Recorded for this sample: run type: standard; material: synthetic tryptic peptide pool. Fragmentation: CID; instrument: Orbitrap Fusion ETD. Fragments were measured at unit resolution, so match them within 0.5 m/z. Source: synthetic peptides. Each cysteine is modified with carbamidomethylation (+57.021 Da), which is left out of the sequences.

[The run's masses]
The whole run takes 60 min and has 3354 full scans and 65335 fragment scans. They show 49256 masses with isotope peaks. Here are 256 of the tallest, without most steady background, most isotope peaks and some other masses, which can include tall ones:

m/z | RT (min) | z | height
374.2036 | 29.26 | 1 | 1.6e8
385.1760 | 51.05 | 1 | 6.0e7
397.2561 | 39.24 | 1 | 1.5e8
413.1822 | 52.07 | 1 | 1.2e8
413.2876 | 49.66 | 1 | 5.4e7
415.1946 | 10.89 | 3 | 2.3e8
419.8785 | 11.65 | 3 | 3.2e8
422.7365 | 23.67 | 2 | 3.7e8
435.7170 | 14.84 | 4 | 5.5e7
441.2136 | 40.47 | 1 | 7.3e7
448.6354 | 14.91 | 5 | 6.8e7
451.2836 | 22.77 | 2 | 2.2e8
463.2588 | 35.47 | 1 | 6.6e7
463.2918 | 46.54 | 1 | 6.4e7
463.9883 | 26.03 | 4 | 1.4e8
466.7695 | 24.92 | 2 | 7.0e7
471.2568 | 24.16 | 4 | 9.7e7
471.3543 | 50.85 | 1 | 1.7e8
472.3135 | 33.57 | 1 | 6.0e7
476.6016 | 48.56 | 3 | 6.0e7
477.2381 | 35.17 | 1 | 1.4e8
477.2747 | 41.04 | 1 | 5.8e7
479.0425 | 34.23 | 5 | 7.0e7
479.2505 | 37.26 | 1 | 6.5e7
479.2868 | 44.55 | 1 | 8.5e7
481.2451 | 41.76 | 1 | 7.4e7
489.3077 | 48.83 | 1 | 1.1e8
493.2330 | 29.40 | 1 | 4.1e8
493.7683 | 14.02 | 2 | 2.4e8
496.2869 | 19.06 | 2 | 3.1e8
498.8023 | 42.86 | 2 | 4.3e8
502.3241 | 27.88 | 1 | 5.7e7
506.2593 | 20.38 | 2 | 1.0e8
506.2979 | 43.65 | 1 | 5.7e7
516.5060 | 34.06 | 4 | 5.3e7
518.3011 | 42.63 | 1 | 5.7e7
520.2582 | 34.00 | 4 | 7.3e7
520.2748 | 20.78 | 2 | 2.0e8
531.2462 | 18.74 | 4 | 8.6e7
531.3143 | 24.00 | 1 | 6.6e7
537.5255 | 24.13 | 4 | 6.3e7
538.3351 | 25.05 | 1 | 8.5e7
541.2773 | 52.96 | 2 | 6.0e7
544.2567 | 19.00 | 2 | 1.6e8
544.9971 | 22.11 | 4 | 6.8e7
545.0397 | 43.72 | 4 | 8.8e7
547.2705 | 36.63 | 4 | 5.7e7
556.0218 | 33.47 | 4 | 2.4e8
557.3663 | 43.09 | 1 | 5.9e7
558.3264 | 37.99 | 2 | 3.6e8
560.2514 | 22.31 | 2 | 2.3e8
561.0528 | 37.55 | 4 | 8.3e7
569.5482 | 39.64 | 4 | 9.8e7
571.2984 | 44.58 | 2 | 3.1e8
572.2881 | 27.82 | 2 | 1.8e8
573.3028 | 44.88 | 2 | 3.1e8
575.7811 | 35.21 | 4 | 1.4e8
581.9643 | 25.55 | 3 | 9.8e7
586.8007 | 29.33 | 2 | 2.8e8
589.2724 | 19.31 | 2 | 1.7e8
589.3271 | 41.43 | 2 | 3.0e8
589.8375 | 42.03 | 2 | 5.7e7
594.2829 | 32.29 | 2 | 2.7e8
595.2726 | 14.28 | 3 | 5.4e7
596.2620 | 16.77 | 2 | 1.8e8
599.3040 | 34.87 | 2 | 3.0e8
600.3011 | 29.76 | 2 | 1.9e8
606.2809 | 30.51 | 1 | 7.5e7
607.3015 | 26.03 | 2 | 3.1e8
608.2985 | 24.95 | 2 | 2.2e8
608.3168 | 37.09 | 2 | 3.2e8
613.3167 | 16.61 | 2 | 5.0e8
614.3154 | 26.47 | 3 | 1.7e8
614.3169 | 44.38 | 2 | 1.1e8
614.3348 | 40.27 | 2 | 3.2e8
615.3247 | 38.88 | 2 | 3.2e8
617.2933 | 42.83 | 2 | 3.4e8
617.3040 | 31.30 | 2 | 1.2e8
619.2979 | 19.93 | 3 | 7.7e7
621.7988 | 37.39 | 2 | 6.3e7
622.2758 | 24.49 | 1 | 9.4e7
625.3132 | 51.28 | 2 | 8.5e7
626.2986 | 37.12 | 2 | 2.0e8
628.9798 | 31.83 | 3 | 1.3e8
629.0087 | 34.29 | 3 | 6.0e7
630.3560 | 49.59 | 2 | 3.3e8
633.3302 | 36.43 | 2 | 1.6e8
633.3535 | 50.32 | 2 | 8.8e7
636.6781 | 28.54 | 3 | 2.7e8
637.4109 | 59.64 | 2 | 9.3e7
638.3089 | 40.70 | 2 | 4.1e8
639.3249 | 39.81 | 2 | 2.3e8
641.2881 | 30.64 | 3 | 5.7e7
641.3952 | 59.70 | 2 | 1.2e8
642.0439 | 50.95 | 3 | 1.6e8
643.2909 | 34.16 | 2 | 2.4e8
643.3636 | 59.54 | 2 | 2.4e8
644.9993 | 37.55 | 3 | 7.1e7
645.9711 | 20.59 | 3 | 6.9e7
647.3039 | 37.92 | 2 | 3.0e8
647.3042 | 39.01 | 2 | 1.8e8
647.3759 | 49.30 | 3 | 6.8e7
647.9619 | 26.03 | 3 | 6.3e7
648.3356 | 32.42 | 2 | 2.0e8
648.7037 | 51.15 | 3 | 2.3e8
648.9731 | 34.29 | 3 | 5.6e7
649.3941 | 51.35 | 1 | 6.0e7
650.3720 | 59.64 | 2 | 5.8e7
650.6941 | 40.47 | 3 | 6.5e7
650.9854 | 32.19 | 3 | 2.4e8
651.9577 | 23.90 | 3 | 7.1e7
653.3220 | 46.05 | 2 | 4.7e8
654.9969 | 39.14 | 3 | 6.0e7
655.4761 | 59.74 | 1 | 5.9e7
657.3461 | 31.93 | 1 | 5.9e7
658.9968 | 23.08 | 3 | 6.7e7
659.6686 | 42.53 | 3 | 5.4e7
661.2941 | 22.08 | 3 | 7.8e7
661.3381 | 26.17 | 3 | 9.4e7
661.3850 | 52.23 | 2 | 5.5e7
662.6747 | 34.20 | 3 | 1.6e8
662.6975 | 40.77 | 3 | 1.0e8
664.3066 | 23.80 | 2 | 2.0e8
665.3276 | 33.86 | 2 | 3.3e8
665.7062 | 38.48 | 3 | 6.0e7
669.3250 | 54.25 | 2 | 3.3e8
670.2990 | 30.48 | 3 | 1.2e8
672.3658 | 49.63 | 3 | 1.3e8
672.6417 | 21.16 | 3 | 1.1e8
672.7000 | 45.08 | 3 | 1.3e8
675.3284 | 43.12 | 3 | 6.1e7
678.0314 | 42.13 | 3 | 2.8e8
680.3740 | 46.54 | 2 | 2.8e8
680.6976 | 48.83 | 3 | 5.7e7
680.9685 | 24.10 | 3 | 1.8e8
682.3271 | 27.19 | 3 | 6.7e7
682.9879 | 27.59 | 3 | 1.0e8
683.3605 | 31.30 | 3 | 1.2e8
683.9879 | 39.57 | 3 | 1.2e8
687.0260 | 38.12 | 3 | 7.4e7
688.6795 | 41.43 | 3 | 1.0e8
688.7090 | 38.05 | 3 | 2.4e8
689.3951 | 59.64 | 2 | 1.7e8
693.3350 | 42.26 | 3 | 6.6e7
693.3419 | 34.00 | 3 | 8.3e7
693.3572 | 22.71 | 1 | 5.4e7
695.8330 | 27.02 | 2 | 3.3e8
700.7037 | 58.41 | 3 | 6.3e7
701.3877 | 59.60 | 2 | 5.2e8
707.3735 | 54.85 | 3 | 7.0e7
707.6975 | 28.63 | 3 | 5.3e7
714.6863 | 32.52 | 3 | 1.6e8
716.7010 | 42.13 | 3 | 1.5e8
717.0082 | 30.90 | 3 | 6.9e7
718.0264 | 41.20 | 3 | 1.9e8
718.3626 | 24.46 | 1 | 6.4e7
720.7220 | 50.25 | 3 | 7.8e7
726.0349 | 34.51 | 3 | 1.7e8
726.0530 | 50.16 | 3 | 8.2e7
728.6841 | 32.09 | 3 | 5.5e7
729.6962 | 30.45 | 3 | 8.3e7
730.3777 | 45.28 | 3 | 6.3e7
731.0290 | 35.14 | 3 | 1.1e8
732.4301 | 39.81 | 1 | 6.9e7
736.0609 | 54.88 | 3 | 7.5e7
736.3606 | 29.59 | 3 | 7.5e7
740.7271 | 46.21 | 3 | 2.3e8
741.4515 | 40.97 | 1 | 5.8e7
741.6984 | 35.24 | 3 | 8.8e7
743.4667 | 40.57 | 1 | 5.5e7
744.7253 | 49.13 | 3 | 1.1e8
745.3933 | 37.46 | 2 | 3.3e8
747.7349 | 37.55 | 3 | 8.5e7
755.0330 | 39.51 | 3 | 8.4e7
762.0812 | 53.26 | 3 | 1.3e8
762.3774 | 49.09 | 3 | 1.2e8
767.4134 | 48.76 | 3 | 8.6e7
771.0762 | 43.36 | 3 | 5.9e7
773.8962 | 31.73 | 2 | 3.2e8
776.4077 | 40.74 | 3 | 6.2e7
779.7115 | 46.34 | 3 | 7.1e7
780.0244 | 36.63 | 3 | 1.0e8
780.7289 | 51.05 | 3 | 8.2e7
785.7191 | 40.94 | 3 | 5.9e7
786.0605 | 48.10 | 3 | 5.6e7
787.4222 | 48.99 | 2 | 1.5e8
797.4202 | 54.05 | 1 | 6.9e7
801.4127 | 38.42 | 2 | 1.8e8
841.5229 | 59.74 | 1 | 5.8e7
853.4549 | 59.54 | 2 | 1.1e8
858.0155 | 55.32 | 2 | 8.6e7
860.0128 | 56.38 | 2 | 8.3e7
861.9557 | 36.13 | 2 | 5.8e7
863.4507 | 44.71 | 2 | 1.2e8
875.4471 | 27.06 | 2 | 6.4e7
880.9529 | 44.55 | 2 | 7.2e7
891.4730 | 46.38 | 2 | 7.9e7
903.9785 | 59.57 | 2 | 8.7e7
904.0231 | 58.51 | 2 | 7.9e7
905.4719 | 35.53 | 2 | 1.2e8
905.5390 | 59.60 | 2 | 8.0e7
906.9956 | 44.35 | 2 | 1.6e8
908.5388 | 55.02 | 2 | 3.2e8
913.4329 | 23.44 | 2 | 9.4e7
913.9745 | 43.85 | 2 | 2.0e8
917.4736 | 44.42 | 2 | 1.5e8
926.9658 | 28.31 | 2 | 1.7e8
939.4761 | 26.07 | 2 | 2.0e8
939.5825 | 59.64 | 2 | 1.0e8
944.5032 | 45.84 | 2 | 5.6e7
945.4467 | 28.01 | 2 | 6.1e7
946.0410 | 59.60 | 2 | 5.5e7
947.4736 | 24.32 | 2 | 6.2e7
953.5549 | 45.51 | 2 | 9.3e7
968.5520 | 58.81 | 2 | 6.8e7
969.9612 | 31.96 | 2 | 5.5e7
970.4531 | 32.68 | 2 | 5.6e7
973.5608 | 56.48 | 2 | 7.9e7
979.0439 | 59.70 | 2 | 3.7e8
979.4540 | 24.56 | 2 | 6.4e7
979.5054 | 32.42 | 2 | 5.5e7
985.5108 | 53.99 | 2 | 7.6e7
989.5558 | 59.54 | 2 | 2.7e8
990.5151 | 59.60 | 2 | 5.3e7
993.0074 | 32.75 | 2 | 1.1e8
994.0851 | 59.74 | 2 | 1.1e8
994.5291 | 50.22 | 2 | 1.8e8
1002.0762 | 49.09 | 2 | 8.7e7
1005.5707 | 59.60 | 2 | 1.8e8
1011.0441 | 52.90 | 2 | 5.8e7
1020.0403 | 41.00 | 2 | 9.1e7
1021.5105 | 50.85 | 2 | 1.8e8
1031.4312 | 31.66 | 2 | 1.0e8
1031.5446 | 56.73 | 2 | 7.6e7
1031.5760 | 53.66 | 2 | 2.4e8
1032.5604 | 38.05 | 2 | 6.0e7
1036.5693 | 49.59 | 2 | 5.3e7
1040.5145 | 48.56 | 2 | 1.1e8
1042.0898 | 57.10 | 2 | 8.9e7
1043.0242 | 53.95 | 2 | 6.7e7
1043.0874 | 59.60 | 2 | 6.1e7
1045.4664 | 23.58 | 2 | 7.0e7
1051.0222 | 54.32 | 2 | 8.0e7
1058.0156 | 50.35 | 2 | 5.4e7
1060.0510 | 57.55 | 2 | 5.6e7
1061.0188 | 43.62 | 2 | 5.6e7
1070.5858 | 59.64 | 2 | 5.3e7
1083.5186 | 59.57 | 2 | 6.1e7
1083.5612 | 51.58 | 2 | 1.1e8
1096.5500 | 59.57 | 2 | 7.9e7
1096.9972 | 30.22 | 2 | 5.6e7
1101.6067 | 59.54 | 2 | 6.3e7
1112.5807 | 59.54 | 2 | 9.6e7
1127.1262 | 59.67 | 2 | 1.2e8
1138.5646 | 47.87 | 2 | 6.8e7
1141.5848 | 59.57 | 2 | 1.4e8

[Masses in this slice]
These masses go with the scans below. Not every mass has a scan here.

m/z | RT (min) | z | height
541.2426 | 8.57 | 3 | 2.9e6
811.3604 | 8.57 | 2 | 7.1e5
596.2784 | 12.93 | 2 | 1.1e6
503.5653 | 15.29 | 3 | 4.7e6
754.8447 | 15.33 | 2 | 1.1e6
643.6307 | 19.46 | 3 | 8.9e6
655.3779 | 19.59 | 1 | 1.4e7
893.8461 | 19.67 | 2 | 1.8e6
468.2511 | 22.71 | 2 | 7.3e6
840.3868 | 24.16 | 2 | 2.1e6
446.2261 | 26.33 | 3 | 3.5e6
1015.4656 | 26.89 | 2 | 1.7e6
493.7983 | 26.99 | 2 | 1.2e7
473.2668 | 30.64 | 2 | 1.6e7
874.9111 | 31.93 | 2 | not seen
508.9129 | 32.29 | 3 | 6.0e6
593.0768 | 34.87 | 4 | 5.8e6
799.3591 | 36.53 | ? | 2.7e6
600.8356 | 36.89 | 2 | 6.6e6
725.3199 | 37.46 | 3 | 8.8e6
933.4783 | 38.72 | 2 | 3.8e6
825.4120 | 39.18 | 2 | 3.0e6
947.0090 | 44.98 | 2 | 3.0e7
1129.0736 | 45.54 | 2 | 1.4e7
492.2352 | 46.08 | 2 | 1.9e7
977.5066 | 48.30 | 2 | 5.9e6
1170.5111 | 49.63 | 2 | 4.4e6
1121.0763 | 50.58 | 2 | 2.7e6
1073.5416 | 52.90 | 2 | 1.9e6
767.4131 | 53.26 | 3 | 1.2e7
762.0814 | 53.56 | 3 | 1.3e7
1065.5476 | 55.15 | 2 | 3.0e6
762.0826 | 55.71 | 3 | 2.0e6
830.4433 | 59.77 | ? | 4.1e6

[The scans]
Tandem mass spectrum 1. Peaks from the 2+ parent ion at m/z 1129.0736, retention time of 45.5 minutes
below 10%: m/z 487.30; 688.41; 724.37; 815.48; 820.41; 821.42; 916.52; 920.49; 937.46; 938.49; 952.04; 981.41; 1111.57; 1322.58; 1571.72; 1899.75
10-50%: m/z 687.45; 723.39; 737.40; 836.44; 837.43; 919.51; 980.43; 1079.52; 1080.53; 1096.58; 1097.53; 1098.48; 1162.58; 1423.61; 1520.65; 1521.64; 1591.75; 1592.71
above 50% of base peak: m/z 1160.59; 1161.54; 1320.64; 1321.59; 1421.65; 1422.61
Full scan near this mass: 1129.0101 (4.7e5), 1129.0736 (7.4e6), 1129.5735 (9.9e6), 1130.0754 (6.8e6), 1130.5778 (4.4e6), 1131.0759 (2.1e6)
Assigned peaks: 487.30: y4 | 687.45: y6 +SL | 815.48: y7 +Q | 916.52: y8 +T | 1160.59: y10 +PM(ox) | 1320.64: y11 +C | 1421.65: y12 +T | 1520.65: y13 +V | 1591.75: y14 +A | 737.40: b6 | 836.44: b7 +V | 937.46: b8 +T | 1097.53: b9 +C | 919.51: b8-18 | 1079.52: b9-18 | 688.41: y6 iso1 | 837.43: b7 iso1 | 938.49: b8 iso1 | 1080.53: b9-18 iso1 | 1098.48: b9 iso1 | 1161.54: y10 iso1 | 1321.59: y11 iso1 | 1422.61: y12 iso1 | 1521.64: y13 iso1 | 1592.71: y14 iso1
Top candidate: ILEYFAVTCPM(ox)TQSLQIAR
Assignment confidence: 0.99
Alternatives: nothing close

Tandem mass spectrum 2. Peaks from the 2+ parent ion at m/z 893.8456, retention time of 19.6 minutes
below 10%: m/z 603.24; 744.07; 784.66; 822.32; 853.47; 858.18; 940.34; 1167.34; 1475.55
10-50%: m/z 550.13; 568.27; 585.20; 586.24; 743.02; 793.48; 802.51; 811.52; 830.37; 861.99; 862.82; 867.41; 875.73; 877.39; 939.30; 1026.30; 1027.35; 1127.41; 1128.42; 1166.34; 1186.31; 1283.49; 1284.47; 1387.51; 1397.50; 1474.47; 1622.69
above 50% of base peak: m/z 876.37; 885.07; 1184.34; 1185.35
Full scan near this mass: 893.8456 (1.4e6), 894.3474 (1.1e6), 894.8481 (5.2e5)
Assigned peaks: 939.30: y8 | 1026.30: y9 +S | 1127.41: y10 +T | 1184.34: y11 +G | 1283.49: y12 +V | 1397.50: y13 +N | 743.02: y14(2+) +S | 793.48: y15(2+) +T | 822.32: y16(2+) +G | 603.24: b7 | 1387.51: b15 | 1474.47: b16 +S | 811.52: b17(2+) +F | 1166.34: y11-18 | 585.20: b7-18 | 586.24: b7-17 | 830.37: b10-18 | 885.07: precursor-18(2+) | 940.34: y8 iso1 | 1027.35: y9 iso1 | 1128.42: y10 iso1 | 1167.34: y11-18 iso1 | 1185.35: y11 iso1 | 1284.47: y12 iso1 | 1475.55: b16 iso1
Top candidate: GSGTSNVGTSGDHDDSFM(ox)
Assignment confidence: 0.99
Alternatives: nothing close

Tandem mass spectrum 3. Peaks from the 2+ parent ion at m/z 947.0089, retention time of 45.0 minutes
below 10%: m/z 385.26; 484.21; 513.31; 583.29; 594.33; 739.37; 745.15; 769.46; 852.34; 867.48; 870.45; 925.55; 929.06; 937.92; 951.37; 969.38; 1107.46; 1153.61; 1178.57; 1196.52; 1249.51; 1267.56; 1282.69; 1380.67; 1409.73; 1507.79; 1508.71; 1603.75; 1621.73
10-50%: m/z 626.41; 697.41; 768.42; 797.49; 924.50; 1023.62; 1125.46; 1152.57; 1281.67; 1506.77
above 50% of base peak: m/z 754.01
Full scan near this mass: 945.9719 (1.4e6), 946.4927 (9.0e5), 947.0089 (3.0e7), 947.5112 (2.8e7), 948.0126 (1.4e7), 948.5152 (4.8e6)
Assigned peaks: 385.26: y3 +LPR | 513.31: y4 +Q | 626.41: y5 +L | 697.41: y6 +A | 768.42: y7 +A | 867.48: y8 +V | 924.50: y9 +G | 1023.62: y10 +V | 1152.57: y11 +E | 1281.67: y12 +E | 1409.73: y14 +GA | 1506.77: y15 +P | 754.01: y15(2+) | 797.49: y16(2+) +S | 484.21: b5 | 870.45: b9 | 969.38: b10 +V | 1125.46: b12 +GV | 1196.52: b13 +A | 1267.56: b14 +A | 1380.67: b15 +L | 1508.71: b16 +Q | 1621.73: b17 +L | 594.33: b7-18 | 852.34: b9-18 | 951.37: b10-18 | 1107.46: b12-18 | 1178.57: b13-18 | 1249.51: b14-18 | 1603.75: b17-18 | 937.92: precursor-18(2+) | 769.46: y7 iso1 | 925.55: y9 iso1 | 1153.61: y11 iso1 | 1282.69: y12 iso1 | 1507.79: y15 iso1
Top candidate: EGLSPGAEEVGVAALQLPR
Assignment confidence: 0.99
Alternatives: nothing close

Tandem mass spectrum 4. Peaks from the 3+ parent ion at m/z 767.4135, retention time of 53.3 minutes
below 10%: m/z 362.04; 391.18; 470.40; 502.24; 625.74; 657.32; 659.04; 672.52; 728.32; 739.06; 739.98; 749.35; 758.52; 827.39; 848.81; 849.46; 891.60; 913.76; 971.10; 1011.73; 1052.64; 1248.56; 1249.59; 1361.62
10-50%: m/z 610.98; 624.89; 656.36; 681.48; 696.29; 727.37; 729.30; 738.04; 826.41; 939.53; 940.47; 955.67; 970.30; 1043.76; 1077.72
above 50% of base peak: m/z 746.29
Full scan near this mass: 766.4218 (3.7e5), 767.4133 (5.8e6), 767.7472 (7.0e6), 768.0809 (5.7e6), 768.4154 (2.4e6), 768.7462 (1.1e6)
Assigned peaks: 391.18: y3 +PFK | 656.36: y5 +HQ | 727.37: y6 +A | 826.41: y7 +V | 939.53: y8 +L | 470.40: y8(2+) | 1052.64: y9 +L | 849.46: y14(2+) | 913.76: y15(2+) +E | 970.30: y16(2+) +L | 1043.76: y17(2+) +M(ox) | 696.29: y17(3+) | 362.04: b3 +DVM(ox) | 1248.56: b10 | 624.89: b10(2+) | 1361.62: b11 +L | 681.48: b11(2+) | 738.04: b12(2+) +L | 891.60: b15(2+) +VAH | 955.67: b16(2+) +Q | 1077.72: b18(2+) +PF | 502.24: y4-17 | 672.52: b11-18(2+) | 657.32: y5 iso1 | 728.32: y6 iso1 | 827.39: y7 iso1 | 940.47: y8 iso1 | 1249.59: b10 iso1
Top candidate: DVM(ox)LENFRNLLLVAHQPFK
Assignment confidence: 0.99
Alternatives: nothing close

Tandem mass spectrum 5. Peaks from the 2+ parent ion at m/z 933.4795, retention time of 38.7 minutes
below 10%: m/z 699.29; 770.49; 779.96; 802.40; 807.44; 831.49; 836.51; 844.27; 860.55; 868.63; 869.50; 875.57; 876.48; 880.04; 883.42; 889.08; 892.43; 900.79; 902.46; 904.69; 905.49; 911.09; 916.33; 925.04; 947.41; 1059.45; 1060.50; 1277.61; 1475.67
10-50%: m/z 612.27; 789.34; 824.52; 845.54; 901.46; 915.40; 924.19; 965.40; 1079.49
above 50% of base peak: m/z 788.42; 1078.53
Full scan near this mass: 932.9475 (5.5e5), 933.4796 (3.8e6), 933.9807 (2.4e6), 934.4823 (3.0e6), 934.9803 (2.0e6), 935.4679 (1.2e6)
Assigned peaks: 788.42: y8 | 901.46: y9 +I | 1059.45: y11 +SA | 824.52: y16(2+) | 807.44: b7 | 965.40: b9 +SA | 1078.53: b10 +I | 845.54: b16(2+) | 770.49: y8-18 | 883.42: y9-18 | 947.41: b9-18 | 1060.50: b10-18 | 924.19: precursor-18(2+) | 902.46: y9 iso1 | 1079.49: b10 iso1
Top candidate: SMPLHQISAIPSQDAISA
Assignment confidence: 0.90
Alternatives: nothing close

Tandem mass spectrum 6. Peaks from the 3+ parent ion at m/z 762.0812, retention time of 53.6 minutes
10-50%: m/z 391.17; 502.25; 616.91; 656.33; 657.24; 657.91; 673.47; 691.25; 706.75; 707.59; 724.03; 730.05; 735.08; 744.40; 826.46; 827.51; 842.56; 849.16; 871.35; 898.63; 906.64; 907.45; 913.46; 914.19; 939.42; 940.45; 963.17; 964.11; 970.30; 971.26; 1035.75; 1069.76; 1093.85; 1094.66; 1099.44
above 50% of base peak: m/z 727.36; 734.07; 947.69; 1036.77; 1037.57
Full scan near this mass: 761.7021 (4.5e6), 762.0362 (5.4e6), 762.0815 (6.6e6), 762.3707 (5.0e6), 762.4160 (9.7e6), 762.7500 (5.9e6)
Relative to scan 4, this peptide measures about 16.00 Da lighter. Recurring here: scan 4's y3, y5, y6, y7, y8, y15(2+) and y16(2+). Shifted by that mass, divided by the ion's charge: that scan's b10(2+) to 616.91, b11(2+) to 673.47, b12(2+) to 730.05, b16(2+) to 947.69, b18(2+) to 1069.76.
Assigned peaks: 391.17: y3 +PFK | 656.33: y5 +HQ | 727.36: y6 +A | 826.46: y7 +V | 939.42: y8 +L | 913.46: y15(2+) | 970.30: y16(2+) +L | 1035.75: y17(2+) +M | 724.03: y18(3+) +V | 616.91: b10(2+) | 673.47: b11(2+) +L | 730.05: b12(2+) +L | 947.69: b16(2+) | 1069.76: b18(2+) +PF | 502.25: y4-17 | 849.16: y14(2+) or b7 | 827.51: y7 iso1 | 940.45: y8 iso1
Top candidate: DVMLENFRNLLLVAHQPFK
Assignment confidence: 0.99
Alternatives: nothing close

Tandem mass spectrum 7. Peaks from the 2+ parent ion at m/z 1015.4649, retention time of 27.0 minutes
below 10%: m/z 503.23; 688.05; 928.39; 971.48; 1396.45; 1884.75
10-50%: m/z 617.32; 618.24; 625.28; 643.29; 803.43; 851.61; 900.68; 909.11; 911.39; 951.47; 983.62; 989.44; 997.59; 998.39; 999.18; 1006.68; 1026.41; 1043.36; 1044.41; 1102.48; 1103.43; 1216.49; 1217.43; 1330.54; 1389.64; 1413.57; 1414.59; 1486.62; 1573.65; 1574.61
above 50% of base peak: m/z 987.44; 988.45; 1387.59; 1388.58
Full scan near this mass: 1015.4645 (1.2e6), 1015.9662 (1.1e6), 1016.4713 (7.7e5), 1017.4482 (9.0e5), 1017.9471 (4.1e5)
Assigned peaks: 503.23: y4 | 617.32: y5 +N | 803.43: y6 +W | 987.44: y8 +PS | 1102.48: y9 +D | 1216.49: y10 +N | 1330.54: y11 +N | 1387.59: y12 +G | 1486.62: y13 +V | 1573.65: y14 +S | 851.61: y15(2+) +Q | 909.11: y16(2+) +D | 643.29: b6 | 928.39: b9 +GNN | 1043.36: b10 +D | 1413.57: b13 +PSW | 625.28: b6-18 | 911.39: b9-17 | 1026.41: b10-17 | 1396.45: b13-17 | 1006.68: precursor-18(2+) | 618.24: y5 iso1 | 988.45: y8 iso1 | 1044.41: b10 iso1 | 1103.43: y9 iso1 | 1217.43: y10 iso1 | 1388.58: y12 iso1 | 1414.59: b13 iso1 | 1574.61: y14 iso1
Top candidate: NVDQSVGNNDPSWNQEVK
Assignment confidence: 0.99
Alternatives: nothing close

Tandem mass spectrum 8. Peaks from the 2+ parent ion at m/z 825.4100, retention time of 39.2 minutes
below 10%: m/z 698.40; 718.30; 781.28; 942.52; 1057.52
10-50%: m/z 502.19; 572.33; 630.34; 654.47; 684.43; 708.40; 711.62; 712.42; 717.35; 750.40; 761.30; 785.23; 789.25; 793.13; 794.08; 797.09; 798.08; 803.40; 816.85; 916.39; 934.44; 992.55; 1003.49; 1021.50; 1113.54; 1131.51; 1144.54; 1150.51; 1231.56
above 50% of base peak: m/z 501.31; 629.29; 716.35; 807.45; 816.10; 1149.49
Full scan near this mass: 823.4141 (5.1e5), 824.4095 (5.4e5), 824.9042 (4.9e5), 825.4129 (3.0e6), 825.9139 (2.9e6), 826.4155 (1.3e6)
Assigned peaks: 501.31: y5 | 572.33: y6 +A | 629.29: y7 +G | 716.35: y8 +S | 942.52: y10 +IL | 1057.52: y11 +D | 1144.54: y12 +S | 1231.56: y13 +S | 708.40: b7 | 934.44: b9 +IL | 1021.50: b10 +S | 1149.49: b12 +GA | 803.40: b8-18 | 916.39: b9-18 | 1003.49: b10-18 | 1131.51: b12-18 | 816.10: precursor-18(2+) | 502.19: y5 iso1 | 630.34: y7 iso1 | 717.35: y8 iso1 | 1150.51: b12 iso1
Top candidate: SMSLSSDILSGAPTAGR
Assignment confidence: 0.99
Alternatives: nothing close

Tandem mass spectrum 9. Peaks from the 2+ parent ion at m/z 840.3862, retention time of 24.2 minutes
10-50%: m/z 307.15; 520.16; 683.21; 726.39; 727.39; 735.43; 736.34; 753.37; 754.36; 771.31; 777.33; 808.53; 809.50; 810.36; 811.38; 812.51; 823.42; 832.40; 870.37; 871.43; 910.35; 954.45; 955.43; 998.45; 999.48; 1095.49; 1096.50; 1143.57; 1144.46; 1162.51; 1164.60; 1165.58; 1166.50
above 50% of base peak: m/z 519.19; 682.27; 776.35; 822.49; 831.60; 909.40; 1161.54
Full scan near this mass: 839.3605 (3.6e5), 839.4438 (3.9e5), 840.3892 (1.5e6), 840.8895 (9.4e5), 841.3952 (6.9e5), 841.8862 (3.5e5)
Assigned peaks: 307.15: y2 +CK | 519.19: y4 +PD | 682.27: y5 +Y | 810.36: y6 +Q | 909.40: y7 +V | 1095.49: y9 +SV | 1166.50: y10 +A | 776.35: y13(2+) +QQE | 771.31: b8 | 870.37: b9 +V | 998.45: b10 +Q | 1161.54: b11 +Y | 753.37: b8-18 | 1143.57: b11-18 | 1144.46: b11-17 | 831.60: precursor-18(2+) | 520.16: y4 iso1 | 683.21: y5 iso1 | 811.38: y6 iso1 | 871.43: b9 iso1 | 910.35: y7 iso1 | 999.48: b10 iso1 | 1096.50: y9 iso1 | 1162.51: b11 iso1
Top candidate: GAQQEASVVQYPDCK
Assignment confidence: 0.99
Alternatives: nothing close

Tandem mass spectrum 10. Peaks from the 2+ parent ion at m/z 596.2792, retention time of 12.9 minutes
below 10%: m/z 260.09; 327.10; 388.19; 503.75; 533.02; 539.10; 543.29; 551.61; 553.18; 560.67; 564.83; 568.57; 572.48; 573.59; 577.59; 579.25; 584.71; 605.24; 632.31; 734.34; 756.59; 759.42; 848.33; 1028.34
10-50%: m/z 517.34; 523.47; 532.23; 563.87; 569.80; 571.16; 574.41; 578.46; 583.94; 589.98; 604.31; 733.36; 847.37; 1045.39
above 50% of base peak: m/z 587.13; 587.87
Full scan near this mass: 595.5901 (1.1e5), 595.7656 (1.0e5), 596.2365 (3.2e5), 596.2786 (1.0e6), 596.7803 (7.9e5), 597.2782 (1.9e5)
Assigned peaks: 260.09: y2 +LK | 388.19: y3 +Q | 517.34: y4 +E | 604.31: y5 +S | 733.36: y6 +E | 847.37: y7 +N | 532.23: y9(2+) +SE | 560.67: y10(2+) +G | 1045.39: b10 | 327.10: b4-18 | 571.16: b6-17 | 1028.34: b10-17 | 587.13: precursor-18(2+) | 605.24: y5 iso1 | 734.34: y6 iso1 | 848.33: y7 iso1
Top candidate: AGSENESEQLK
Assignment confidence: 0.99
Alternatives: nothing close

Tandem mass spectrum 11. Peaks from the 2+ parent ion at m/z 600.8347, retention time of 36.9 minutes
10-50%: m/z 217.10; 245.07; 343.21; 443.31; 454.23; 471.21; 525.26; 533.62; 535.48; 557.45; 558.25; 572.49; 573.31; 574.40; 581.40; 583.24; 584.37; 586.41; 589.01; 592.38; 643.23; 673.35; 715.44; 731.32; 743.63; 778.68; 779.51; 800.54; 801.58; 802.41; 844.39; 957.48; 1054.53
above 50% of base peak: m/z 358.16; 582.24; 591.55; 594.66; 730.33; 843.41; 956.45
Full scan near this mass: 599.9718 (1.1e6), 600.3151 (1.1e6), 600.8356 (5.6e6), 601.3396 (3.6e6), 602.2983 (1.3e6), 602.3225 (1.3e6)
Assigned peaks: no ion series assigned
Top candidate: no reliable match

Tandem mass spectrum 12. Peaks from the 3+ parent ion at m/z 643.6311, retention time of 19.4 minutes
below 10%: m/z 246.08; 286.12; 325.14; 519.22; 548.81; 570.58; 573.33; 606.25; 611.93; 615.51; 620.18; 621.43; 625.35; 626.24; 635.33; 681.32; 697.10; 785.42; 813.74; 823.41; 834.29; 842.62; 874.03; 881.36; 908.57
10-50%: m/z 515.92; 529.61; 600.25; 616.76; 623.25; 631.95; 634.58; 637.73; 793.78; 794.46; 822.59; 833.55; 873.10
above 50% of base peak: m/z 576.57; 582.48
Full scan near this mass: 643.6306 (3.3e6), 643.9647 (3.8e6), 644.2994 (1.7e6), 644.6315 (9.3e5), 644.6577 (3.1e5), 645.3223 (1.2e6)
Assigned peaks: 246.08: y2 +AR | 519.22: y5 +GSE | 620.18: y6 +T | 515.92: y9(2+) +ICH | 573.33: y10(2+) +D | 616.76: y11(2+) +S | 793.78: y14(2+) +PEQ | 529.61: y14(3+) | 822.59: y15(2+) +G | 548.81: y15(3+) | 873.10: y16(2+) +T | 582.48: y16(3+) | 908.57: y17(2+) +A | 606.25: y17(3+) | 286.12: b3 +LAT | 842.62: b16(2+) | 325.14: b4-18 | 881.36: b9-18 | 833.55: b16-18(2+) | 637.73: precursor-18(3+)
Top candidate: LATGPEQSDICHTGSEAR
Assignment confidence: 0.99
Alternatives: nothing close

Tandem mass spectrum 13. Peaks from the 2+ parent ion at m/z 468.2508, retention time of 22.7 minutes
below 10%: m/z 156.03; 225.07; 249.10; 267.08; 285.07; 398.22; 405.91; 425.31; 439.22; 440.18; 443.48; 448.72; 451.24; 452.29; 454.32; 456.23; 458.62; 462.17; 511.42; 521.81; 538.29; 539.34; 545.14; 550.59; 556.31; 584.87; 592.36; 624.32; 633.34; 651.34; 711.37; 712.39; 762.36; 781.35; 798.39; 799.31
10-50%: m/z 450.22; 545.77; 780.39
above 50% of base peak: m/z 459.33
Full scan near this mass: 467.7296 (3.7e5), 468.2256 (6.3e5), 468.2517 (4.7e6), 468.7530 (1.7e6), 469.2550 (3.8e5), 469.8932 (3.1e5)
Assigned peaks: 156.03: y1 +H | 285.07: y2 +E | 398.22: y3 +I | 624.32: y5 +LL | 711.37: y6 +S | 798.39: y7 +S | 225.07: b2 +HS | 425.31: b4 +SL | 538.29: b5 +L | 651.34: b6 +I | 780.39: b7 +E | 267.08: y2-18 | 633.34: b6-18 | 762.36: b7-18 | 459.33: precursor-18(2+) | 712.39: y6 iso1 | 781.35: b7 iso1 | 799.31: y7 iso1
Top candidate: HSSLLIEH
Assignment confidence: 0.99
Alternatives: nothing close

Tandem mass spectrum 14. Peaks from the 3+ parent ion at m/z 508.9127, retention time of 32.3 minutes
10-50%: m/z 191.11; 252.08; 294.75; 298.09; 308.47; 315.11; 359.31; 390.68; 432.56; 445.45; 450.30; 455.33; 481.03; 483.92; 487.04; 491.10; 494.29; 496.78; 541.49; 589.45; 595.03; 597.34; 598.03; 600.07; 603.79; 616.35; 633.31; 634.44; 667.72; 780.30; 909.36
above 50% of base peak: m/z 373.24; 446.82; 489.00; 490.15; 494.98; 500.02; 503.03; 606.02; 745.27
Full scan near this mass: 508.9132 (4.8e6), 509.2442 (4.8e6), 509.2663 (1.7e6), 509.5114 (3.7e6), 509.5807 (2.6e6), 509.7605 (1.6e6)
Assigned peaks: 191.11: y2 +DG | 633.31: y5 +QWK | 780.30: y6 +F | 390.68: y6(2+) | 909.36: y7 +E | 455.33: y7(2+) | 252.08: b4(2+) | 616.35: b5 +L | 308.47: b5(2+) | 745.27: b6 +E | 373.24: b6(2+) | 446.82: b7(2+) +F | 603.79: b9(2+) +QW | 667.72: b10(2+) +K | 483.92: b11(3+) +D
Top candidate: HLHDLEFQWKDG
Assignment confidence: 0.99
Alternatives: nothing close

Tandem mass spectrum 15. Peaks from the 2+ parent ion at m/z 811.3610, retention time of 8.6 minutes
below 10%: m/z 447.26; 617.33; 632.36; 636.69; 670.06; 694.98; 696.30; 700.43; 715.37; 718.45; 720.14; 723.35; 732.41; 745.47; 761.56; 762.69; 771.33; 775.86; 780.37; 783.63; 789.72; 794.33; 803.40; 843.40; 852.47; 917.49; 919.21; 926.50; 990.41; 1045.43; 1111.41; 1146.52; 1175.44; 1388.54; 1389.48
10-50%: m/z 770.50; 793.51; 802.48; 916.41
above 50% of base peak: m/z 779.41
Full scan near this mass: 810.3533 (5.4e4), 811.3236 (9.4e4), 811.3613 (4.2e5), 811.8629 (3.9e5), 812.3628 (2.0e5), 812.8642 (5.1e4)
Assigned peaks: 447.26: y4 | 632.36: y6 +GQ | 779.41: y7 +M(ox) | 916.41: y8 +H | 1045.43: y9 +E | 1146.52: y10 +T | 617.33: y11(2+) +S | 732.41: y13(2+) +TE | 843.40: b8 | 990.41: b9 +M(ox) | 1175.44: b11 +GQ | 1388.54: b13 +NV | 723.35: y13-18(2+) | 802.48: precursor-18(2+) | 780.37: y7 iso1 | 917.49: y8 iso1 | 1389.48: b13 iso1
Top candidate: GTTESTEHM(ox)GQNVSK
Assignment confidence: 0.99
Alternatives: nothing close

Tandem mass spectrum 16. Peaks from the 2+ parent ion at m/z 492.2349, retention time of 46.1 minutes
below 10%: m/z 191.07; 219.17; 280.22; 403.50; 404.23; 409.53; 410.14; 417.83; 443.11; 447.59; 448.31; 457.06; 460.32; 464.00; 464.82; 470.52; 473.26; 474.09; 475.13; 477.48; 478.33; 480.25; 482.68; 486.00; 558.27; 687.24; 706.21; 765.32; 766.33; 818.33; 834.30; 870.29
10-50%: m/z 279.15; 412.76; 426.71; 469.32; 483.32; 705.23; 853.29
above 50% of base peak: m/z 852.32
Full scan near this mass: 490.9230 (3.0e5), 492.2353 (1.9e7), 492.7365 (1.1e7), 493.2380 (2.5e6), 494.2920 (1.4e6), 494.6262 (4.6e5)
Assigned peaks: 279.15: y2 +FL | 765.32: y6 | 219.17: b2 +AF | 558.27: b5 +SHD | 705.23: b6 +F | 852.32: b7 +F | 426.71: b7(2+) | 834.30: b7-18 | 191.07: a2 | 483.32: precursor-18(2+) | 706.21: b6 iso1 | 766.33: y6 iso1 | 853.29: b7 iso1
Top candidate: AFSHDFFL
Assignment confidence: 0.99
Alternatives: nothing close

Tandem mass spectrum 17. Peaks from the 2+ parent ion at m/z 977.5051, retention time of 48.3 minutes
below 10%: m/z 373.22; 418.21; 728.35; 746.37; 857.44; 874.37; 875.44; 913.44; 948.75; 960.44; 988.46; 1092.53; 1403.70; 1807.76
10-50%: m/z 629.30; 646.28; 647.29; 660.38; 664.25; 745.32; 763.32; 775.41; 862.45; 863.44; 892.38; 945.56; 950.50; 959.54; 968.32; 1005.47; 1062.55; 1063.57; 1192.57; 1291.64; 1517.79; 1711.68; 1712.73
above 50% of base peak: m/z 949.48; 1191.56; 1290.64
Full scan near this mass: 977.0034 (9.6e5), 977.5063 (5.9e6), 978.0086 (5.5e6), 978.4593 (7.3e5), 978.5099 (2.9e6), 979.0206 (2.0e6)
Assigned peaks: 373.22: y3 +LLK | 660.38: y6 +SSL | 775.41: y7 +D | 862.45: y8 +S | 949.48: y9 +S | 1062.55: y10 +L | 892.38: b8 | 1005.47: b9 +L | 1092.53: b10 +S | 1807.76: b17 | 874.37: b8-18 | 875.44: b8-17 | 988.46: b9-17 | 968.32: precursor-18(2+) | 863.44: y8 iso1 | 950.50: y9 iso1 | 1063.57: y10 iso1
Top candidate: YGENIVESLSSDSSLLLK
Assignment confidence: 0.60
Alternatives: YGENIVELSSSDSSLLLK (0.15); another sequence or form (0.25)
The peaks leave doubt about the order of one residue pair.

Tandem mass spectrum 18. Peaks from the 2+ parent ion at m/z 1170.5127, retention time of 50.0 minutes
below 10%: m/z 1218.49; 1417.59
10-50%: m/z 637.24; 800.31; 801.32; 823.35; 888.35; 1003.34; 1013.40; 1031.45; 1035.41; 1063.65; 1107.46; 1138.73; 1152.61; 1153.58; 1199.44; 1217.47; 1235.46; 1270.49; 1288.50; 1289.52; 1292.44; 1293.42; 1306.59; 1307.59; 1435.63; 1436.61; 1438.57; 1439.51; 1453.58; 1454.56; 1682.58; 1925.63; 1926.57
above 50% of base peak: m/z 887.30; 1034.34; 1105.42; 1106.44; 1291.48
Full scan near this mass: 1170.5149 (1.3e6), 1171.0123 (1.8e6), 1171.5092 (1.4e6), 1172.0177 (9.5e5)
Assigned peaks: 637.24: y5 | 800.31: y6 +Y | 887.30: y7 +S | 1034.34: y8 +F | 1105.42: y9 +A | 1291.48: y10 +W | 1438.57: y11 +F | 1682.58: y13 +DE | 1925.63: y15 +DQ | 1063.65: y17(2+) +SI | 1235.46: b10 | 1306.59: b11 +A | 1453.58: b12 +F | 1031.45: b9-18 | 1217.47: b10-18 | 1288.50: b11-18 | 1435.63: b12-18 | 801.32: y6 iso1 | 888.35: y7 iso1 | 1035.41: y8 iso1 | 1106.44: y9 iso1 | 1292.44: y10 iso1 | 1307.59: b11 iso1 | 1439.51: y11 iso1 | 1454.56: b12 iso1 | 1926.57: y15 iso1
Top candidate: TLSIDQDEFWAFSYDEM(ox)AR
Assignment confidence: 0.99
Alternatives: nothing close

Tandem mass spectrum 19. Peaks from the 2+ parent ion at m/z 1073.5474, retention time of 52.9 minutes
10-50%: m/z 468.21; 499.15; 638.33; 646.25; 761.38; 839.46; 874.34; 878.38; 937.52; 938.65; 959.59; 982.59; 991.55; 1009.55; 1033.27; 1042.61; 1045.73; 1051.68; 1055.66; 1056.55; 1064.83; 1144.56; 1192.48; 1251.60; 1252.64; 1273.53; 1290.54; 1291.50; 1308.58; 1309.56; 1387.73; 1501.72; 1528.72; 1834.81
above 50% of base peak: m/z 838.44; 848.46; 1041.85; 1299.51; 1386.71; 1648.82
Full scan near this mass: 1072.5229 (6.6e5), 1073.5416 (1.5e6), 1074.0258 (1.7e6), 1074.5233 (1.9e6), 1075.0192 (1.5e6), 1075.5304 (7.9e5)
Assigned peaks: 468.21: y4 | 638.33: y6 +GI | 838.44: y8 +SL | 937.52: y9 +V | 1251.60: y12 +SNL | 1528.72: y14 +NY | 959.59: y17(2+) +M(ox)LE | 1308.58: b11 | 878.38: b7-17 | 1192.48: b10-17 | 1290.54: b11-18 | 1291.50: b11-17 | 1064.83: precursor-18(2+) | 839.46: y8 iso1 | 1252.64: y12 iso1 | 1309.56: b11 iso1
Top candidate: EVM(ox)LENYSNLVSLGISFSK
Assignment confidence: 0.90
Alternatives: nothing close

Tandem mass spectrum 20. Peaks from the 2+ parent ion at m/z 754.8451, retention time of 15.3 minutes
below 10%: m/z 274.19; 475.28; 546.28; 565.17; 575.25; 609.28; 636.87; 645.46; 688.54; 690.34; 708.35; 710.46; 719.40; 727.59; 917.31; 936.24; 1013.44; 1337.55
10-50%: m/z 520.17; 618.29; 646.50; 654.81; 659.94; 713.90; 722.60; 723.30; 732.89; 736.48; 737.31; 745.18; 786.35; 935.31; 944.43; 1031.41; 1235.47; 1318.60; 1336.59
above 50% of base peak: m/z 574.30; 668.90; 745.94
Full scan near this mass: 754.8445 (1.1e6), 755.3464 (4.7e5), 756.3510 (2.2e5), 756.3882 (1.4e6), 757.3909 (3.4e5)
Assigned peaks: 274.19: y3 +TPG | 565.17: y6 +SGM(ox) | 723.30: y8 +SA | 935.31: y10 +PD | 654.81: y13(2+) +HHV | 475.28: b4 | 574.30: b5 +V | 786.35: b7 +PD | 944.43: b9 +SA | 1031.41: b10 +S | 1235.47: b12 +GM(ox) | 1336.59: b13 +T | 668.90: b13(2+) | 917.31: y10-18 | 1013.44: b10-18 | 609.28: b12-18(2+) | 1318.60: b13-18 | 659.94: b13-18(2+) | 546.28: a5 | 618.29: b12(2+) or y7-18 | 745.94: precursor-18(2+) | 575.25: b5 iso1 | 936.24: y10 iso1 | 1337.55: b13 iso1
Top candidate: SLHHVPDSASGM(ox)TPG
Assignment confidence: 0.99
Alternatives: nothing close

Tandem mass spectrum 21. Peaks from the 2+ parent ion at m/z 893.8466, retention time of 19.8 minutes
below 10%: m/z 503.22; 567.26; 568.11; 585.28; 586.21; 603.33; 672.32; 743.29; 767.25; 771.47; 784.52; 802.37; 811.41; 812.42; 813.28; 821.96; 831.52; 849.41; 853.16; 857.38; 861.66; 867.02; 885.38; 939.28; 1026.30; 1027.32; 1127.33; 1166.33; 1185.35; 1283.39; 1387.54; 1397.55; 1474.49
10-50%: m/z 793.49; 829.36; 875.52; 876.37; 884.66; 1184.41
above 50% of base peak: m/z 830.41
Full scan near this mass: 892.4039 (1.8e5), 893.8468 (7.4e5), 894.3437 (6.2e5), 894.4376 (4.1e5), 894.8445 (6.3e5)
The same precursor as scan 2 and at about the same time. Recurring here: that scan's y8, y9, y10, y11, y12, y13, y15(2+) and y16(2+).
Assigned peaks: 767.25: y6 | 939.28: y8 +GD | 1026.30: y9 +S | 1127.33: y10 +T | 1184.41: y11 +G | 1283.39: y12 +V | 1397.55: y13 +N | 793.49: y15(2+) +TS | 821.96: y16(2+) +G | 603.33: b7 | 1387.54: b15 | 1474.49: b16 +S | 1166.33: y11-18 | 585.28: b7-18 | 743.29: b9-18 | 830.41: b10-18 | 802.37: b17-18(2+) | 884.66: precursor-18(2+) | 831.52: b10-18 iso1 | 1027.32: y9 iso1 | 1185.35: y11 iso1
Top candidate: GSGTSNVGTSGDHDDSFM(ox)
Assignment confidence: 0.99
Alternatives: nothing close

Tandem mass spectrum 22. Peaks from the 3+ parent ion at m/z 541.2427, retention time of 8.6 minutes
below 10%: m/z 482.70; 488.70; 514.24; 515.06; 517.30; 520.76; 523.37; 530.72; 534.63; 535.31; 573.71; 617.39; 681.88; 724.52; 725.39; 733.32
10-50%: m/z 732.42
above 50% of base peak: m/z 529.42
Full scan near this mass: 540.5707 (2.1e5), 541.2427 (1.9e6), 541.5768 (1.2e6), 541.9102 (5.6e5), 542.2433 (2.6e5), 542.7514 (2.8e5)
Assigned peaks: 523.37: y9(2+) | 617.39: y11(2+) +ST | 681.88: y12(2+) +E | 732.42: y13(2+) +T
Top candidate: GTTESTEHM(ox)GQNVSK
Assignment confidence: 0.90
Alternatives: nothing close

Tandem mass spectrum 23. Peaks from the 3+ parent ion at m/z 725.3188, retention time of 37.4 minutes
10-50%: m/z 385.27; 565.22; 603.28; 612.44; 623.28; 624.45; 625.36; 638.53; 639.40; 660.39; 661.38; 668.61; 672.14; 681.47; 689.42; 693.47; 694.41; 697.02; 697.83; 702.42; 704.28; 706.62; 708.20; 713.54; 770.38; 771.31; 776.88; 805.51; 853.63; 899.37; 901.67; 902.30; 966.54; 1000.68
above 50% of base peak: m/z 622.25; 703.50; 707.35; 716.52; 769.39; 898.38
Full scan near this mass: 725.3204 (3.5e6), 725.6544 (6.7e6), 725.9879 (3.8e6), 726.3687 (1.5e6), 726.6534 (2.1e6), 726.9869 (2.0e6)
Assigned peaks: 565.22: y5 | 622.25: y6 +G | 769.39: y7 +F | 385.27: y7(2+) | 898.38: y8 +E | 706.62: y18(3+) | 703.50: b12(2+) | 776.88: b13(2+) +F | 805.51: b14(2+) +G | 1000.68: b18(2+) | 694.41: b12-18(2+) | 672.14: y12(2+) or b6 | 902.30: b8-17 or y16(2+) | 623.28: y6 iso1 | 770.38: y7 iso1 | 899.37: y8 iso1
Top candidate: GWKWGGCSEDIEFGGM(ox)VSR
Assignment confidence: 0.90
Alternatives: nothing close

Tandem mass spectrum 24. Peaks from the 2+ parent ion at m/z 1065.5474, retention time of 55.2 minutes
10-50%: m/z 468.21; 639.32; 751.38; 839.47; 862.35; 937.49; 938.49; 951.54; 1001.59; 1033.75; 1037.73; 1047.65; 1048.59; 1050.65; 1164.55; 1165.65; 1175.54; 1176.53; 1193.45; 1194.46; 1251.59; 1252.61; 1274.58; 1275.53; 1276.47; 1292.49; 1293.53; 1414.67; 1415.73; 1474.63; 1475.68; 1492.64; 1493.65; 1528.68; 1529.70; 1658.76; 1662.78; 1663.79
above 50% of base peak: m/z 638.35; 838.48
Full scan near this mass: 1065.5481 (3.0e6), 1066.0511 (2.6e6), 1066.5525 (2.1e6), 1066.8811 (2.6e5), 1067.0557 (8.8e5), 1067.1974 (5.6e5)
Against scan 19, the neutral mass is about 16.00 Da lighter. Shared peaks include that scan's y4, y6, y8, y9, y12 and y14. Shifted by that mass, divided by the ion's charge: that scan's b11 to 1292.49, y17(2+) to 951.54.
Assigned peaks: 468.21: y4 | 638.35: y6 +GI | 751.38: y7 +L | 838.48: y8 +S | 937.49: y9 +V | 1050.65: y10 +L | 1164.55: y11 +N | 1251.59: y12 +S | 1414.67: y13 +Y | 1528.68: y14 +N | 951.54: y17(2+) +MLE | 1193.45: b10 | 1292.49: b11 +V | 1492.64: b13 +SL | 1662.78: b15 +GI | 862.35: b7-17 | 1175.54: b10-18 | 1176.53: b10-17 | 1274.58: b11-18 | 1275.53: b11-17 | 1474.63: b13-18 | 1475.68: b13-17 | 639.32: y6 iso1 | 839.47: y8 iso1 | 938.49: y9 iso1 | 1165.65: y11 iso1 | 1194.46: b10 iso1 | 1252.61: y12 iso1 | 1276.47: b11-17 iso1 | 1293.53: b11 iso1 | 1415.73: y13 iso1 | 1493.65: b13 iso1 | 1529.70: y14 iso1 | 1663.79: b15 iso1
Top candidate: EVMLENYSNLVSLGISFSK
Assignment confidence: 0.99
Alternatives: nothing close

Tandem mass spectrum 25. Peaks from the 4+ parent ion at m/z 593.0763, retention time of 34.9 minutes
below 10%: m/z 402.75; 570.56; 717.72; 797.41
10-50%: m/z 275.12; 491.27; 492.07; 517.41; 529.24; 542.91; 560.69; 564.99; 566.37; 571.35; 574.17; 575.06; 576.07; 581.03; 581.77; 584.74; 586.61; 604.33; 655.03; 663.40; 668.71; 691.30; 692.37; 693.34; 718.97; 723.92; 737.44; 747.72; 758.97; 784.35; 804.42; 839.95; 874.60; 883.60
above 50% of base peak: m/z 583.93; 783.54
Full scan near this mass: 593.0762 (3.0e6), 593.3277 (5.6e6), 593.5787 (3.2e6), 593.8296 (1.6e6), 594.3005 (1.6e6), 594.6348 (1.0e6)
Assigned peaks: 275.12: y2 +KK | 491.27: y4 +SE | 604.33: y5 +L | 691.30: y6 +S | 804.42: y7 +L | 402.75: y7(2+) | 668.71: y11(2+) | 737.44: y12(2+) +H | 723.92: y18(3+) | 797.41: b7 | 517.41: b9(2+) +VH | 655.03: b11(2+) +FQ | 718.97: b12(2+) +Q | 783.54: b13(2+) +E | 839.95: b14(2+) +L | 883.60: b15(2+) +S | 874.60: b15-18(2+) | 492.07: y4 iso1 | 692.37: y6 iso1
Top candidate: AELNKQIVHFQQELSLSEKK
Assignment confidence: 0.99
Alternatives: nothing close

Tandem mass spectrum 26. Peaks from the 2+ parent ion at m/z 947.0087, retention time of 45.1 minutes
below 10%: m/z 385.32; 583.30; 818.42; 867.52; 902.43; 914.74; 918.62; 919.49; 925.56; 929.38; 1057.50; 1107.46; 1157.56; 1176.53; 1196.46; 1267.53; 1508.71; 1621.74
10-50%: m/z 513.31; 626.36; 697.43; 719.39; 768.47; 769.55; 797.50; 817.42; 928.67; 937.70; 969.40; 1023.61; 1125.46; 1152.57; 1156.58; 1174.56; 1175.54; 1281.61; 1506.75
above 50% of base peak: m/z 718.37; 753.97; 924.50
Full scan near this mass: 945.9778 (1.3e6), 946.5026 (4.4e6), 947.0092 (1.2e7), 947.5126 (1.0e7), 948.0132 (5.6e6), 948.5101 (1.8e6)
The same precursor as scan 3 and at about the same time. Recurring here: scan 3's y8, y9, y10, y11, y12, y15, y15(2+) and y16(2+).
Assigned peaks: 385.32: y3 +LPR | 513.31: y4 +Q | 626.36: y5 +L | 697.43: y6 +A | 768.47: y7 +A | 867.52: y8 +V | 924.50: y9 +G | 1023.61: y10 +V | 1152.57: y11 +E | 1281.61: y12 +E | 1506.75: y15 +PGA | 753.97: y15(2+) | 797.50: y16(2+) +S | 969.40: b10 | 1125.46: b12 +GV | 1196.46: b13 +A | 1267.53: b14 +A | 1508.71: b16 +LQ | 1621.74: b17 +L | 1107.46: b12-18 | 937.70: precursor-18(2+) | 769.55: y7 iso1 | 925.56: y9 iso1
Top candidate: EGLSPGAEEVGVAALQLPR
Assignment confidence: 0.99
Alternatives: nothing close

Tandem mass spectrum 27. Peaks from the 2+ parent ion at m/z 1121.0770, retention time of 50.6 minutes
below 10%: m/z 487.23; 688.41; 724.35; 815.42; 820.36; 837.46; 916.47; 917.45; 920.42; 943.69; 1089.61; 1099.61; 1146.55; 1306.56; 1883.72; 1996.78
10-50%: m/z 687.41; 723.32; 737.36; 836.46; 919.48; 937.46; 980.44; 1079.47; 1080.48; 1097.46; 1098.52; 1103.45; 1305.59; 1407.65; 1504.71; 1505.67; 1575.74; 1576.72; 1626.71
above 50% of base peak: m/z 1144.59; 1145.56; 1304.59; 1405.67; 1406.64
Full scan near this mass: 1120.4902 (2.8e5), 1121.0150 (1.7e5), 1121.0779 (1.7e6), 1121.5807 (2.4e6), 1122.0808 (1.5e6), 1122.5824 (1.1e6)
Against scan 1, the neutral mass is about 15.99 Da lighter. The peaks in common include that scan's b6, b7, b8, b9, y4, y6, y7 and y8. Moved by the same mass: scan 1's y10 to 1144.59, y11 to 1304.59, y12 to 1405.67, y13 to 1504.71, y14 to 1575.74.
Assigned peaks: 487.23: y4 | 687.41: y6 +SL | 815.42: y7 +Q | 916.47: y8 +T | 1144.59: y10 +PM | 1304.59: y11 +C | 1405.67: y12 +T | 1504.71: y13 +V | 1575.74: y14 +A | 943.69: y16(2+) +YF | 737.36: b6 | 836.46: b7 +V | 937.46: b8 +T | 1097.46: b9 +C | 1996.78: y17-18 | 919.48: b8-18 | 1079.47: b9-18 | 688.41: y6 iso1 | 837.46: b7 iso1 | 1080.48: b9-18 iso1 | 1098.52: b9 iso1 | 1145.56: y10 iso1 | 1305.59: y11 iso1 | 1406.64: y12 iso1 | 1505.67: y13 iso1 | 1576.72: y14 iso1
Top candidate: ILEYFAVTCPMTQSLQIAR
Assignment confidence: 0.99
Alternatives: nothing close

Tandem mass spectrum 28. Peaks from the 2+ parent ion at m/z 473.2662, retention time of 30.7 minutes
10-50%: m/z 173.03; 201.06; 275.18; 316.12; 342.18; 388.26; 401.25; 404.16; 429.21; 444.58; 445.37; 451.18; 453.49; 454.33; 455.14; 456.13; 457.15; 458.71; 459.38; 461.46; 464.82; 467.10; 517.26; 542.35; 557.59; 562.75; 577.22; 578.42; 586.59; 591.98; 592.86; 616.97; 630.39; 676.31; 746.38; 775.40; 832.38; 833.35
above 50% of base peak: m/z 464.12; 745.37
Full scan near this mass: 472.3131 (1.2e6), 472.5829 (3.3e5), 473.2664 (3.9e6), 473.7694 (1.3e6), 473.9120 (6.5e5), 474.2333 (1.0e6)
Assigned peaks: 275.18: y3 +GAK | 404.16: y4 +E | 517.26: y5 +L | 630.39: y6 +L | 745.37: y7 +D | 832.38: y8 +S | 201.06: b2 +LS | 316.12: b3 +D | 429.21: b4 +L | 542.35: b5 +L | 173.03: a2 | 401.25: a4 | 464.12: precursor-18(2+) | 746.38: y7 iso1 | 833.35: y8 iso1
Top candidate: LSDLLEGAK
Assignment confidence: 0.98
Alternatives: nothing close

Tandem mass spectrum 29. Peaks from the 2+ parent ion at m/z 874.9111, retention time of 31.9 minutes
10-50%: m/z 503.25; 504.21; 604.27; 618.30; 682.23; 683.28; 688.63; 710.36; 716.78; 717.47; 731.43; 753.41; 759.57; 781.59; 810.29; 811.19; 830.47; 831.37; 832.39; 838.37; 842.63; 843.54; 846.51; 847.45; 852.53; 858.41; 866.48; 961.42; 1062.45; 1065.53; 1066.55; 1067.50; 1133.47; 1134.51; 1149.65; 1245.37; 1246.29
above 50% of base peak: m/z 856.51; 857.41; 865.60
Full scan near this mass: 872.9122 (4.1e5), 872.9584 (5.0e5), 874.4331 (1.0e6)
Assigned peaks: 731.43: y6 | 846.51: y7 +D | 961.42: y8 +D | 1062.45: y9 +T | 1133.47: b10 | 865.60: precursor-18(2+) | 1134.51: b10 iso1
Top candidate: VLEEDTTDDDNLELK
Assignment confidence: 0.90
Alternatives: nothing close

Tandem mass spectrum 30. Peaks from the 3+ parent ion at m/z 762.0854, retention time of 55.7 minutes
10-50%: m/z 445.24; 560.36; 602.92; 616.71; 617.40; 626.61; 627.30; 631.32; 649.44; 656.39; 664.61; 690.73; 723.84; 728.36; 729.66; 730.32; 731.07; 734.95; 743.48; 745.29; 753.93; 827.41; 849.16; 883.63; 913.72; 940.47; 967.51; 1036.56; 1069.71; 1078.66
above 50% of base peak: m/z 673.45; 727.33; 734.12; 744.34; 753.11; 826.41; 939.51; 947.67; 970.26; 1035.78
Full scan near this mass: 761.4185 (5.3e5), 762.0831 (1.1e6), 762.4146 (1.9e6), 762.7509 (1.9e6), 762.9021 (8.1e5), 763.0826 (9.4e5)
Same precursor as scan 6, but 2 min later. The peaks in common include scan 6's y5, y6, y7, y8, y15(2+), y16(2+), y17(2+) and y18(3+).
Assigned peaks: 656.39: y5 | 727.33: y6 +A | 826.41: y7 +V | 939.51: y8 +L | 913.72: y15(2+) | 970.26: y16(2+) +L | 1035.78: y17(2+) +M | 723.84: y18(3+) +V | 560.36: b9(2+) | 616.71: b10(2+) +L | 673.45: b11(2+) +L | 730.32: b12(2+) +L | 883.63: b15(2+) +VAH | 947.67: b16(2+) +Q | 1069.71: b18(2+) +PF | 664.61: b17(3+) or b11-18(2+) | 849.16: y14(2+) or b7 | 728.36: y6 iso1 | 827.41: y7 iso1 | 940.47: y8 iso1
Top candidate: DVMLENFRNLLLVAHQPFK
Assignment confidence: 0.90
Alternatives: nothing close

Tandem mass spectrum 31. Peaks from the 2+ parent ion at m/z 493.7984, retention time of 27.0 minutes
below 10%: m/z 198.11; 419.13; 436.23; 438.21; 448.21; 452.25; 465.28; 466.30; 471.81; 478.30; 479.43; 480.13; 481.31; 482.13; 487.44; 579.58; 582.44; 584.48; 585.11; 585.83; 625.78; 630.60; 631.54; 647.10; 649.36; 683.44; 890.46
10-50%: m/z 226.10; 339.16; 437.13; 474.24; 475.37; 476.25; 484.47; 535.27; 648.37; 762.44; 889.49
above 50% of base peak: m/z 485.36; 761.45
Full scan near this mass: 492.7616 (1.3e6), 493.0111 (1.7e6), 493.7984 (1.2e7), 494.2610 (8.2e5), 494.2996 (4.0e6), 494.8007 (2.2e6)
Assigned peaks: 448.21: y4 | 535.27: y5 +S | 648.37: y6 +I | 761.45: y7 +I | 889.49: y8 +Q | 226.10: b2 +PQ | 339.16: b3 +I | 452.25: b4 +I | 198.11: a2 | 649.36: y6 iso1 | 762.44: y7 iso1 | 890.46: y8 iso1
Top candidate: PQIISSTIK
Assignment confidence: 0.99
Alternatives: nothing close

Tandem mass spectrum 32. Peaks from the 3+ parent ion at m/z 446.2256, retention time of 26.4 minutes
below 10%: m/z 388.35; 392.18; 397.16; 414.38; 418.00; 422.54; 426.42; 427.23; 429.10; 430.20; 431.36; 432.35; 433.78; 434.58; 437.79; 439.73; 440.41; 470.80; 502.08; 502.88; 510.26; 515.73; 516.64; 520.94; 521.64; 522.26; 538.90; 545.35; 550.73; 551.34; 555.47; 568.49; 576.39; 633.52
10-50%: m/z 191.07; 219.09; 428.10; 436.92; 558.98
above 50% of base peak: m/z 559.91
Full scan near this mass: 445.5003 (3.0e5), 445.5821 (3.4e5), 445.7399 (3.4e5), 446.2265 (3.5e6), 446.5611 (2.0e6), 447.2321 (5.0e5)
Assigned peaks: 397.16: y3 +IQH | 510.26: y4 +L | 559.91: y9(2+) | 633.52: y10(2+) +F | 219.09: b2 +AF | 414.38: b7(2+) | 470.80: b8(2+) +L | 191.07: a2
Top candidate: AFYRSSDLIQH
Assignment confidence: 0.80
Alternatives: another sequence or form (0.20)

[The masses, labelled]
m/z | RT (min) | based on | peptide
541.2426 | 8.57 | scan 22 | GTTESTEHM(ox)GQNVSK
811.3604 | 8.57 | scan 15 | GTTESTEHM(ox)GQNVSK
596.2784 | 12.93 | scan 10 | AGSENESEQLK
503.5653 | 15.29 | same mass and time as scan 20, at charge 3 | SLHHVPDSASGM(ox)TPG
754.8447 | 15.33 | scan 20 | SLHHVPDSASGM(ox)TPG
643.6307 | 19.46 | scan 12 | LATGPEQSDICHTGSEAR
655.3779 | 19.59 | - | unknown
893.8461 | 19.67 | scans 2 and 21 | GSGTSNVGTSGDHDDSFM(ox)
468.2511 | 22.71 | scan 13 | HSSLLIEH
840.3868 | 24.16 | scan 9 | GAQQEASVVQYPDCK
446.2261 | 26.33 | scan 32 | AFYRSSDLIQH (uncertain)
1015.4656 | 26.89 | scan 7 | NVDQSVGNNDPSWNQEVK
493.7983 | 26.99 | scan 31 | PQIISSTIK
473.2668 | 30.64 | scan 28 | LSDLLEGAK
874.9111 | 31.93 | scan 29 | VLEEDTTDDDNLELK
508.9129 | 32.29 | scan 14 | HLHDLEFQWKDG
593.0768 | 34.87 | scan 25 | AELNKQIVHFQQELSLSEKK
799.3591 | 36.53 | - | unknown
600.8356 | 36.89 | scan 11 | unknown
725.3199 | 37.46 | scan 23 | GWKWGGCSEDIEFGGM(ox)VSR
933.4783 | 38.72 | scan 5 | SMPLHQISAIPSQDAISA
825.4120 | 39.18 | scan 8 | SMSLSSDILSGAPTAGR
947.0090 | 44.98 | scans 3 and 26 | EGLSPGAEEVGVAALQLPR
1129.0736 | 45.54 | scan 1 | ILEYFAVTCPM(ox)TQSLQIAR
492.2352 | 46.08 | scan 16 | AFSHDFFL
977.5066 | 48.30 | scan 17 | YGENIVESLSSDSSLLLK (uncertain)
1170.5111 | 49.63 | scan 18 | TLSIDQDEFWAFSYDEM(ox)AR
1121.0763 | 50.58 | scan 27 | ILEYFAVTCPMTQSLQIAR
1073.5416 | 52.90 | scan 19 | EVM(ox)LENYSNLVSLGISFSK
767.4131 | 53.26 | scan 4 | DVM(ox)LENFRNLLLVAHQPFK
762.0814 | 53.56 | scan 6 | DVMLENFRNLLLVAHQPFK
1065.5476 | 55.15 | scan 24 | EVMLENYSNLVSLGISFSK
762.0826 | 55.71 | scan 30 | DVMLENFRNLLLVAHQPFK
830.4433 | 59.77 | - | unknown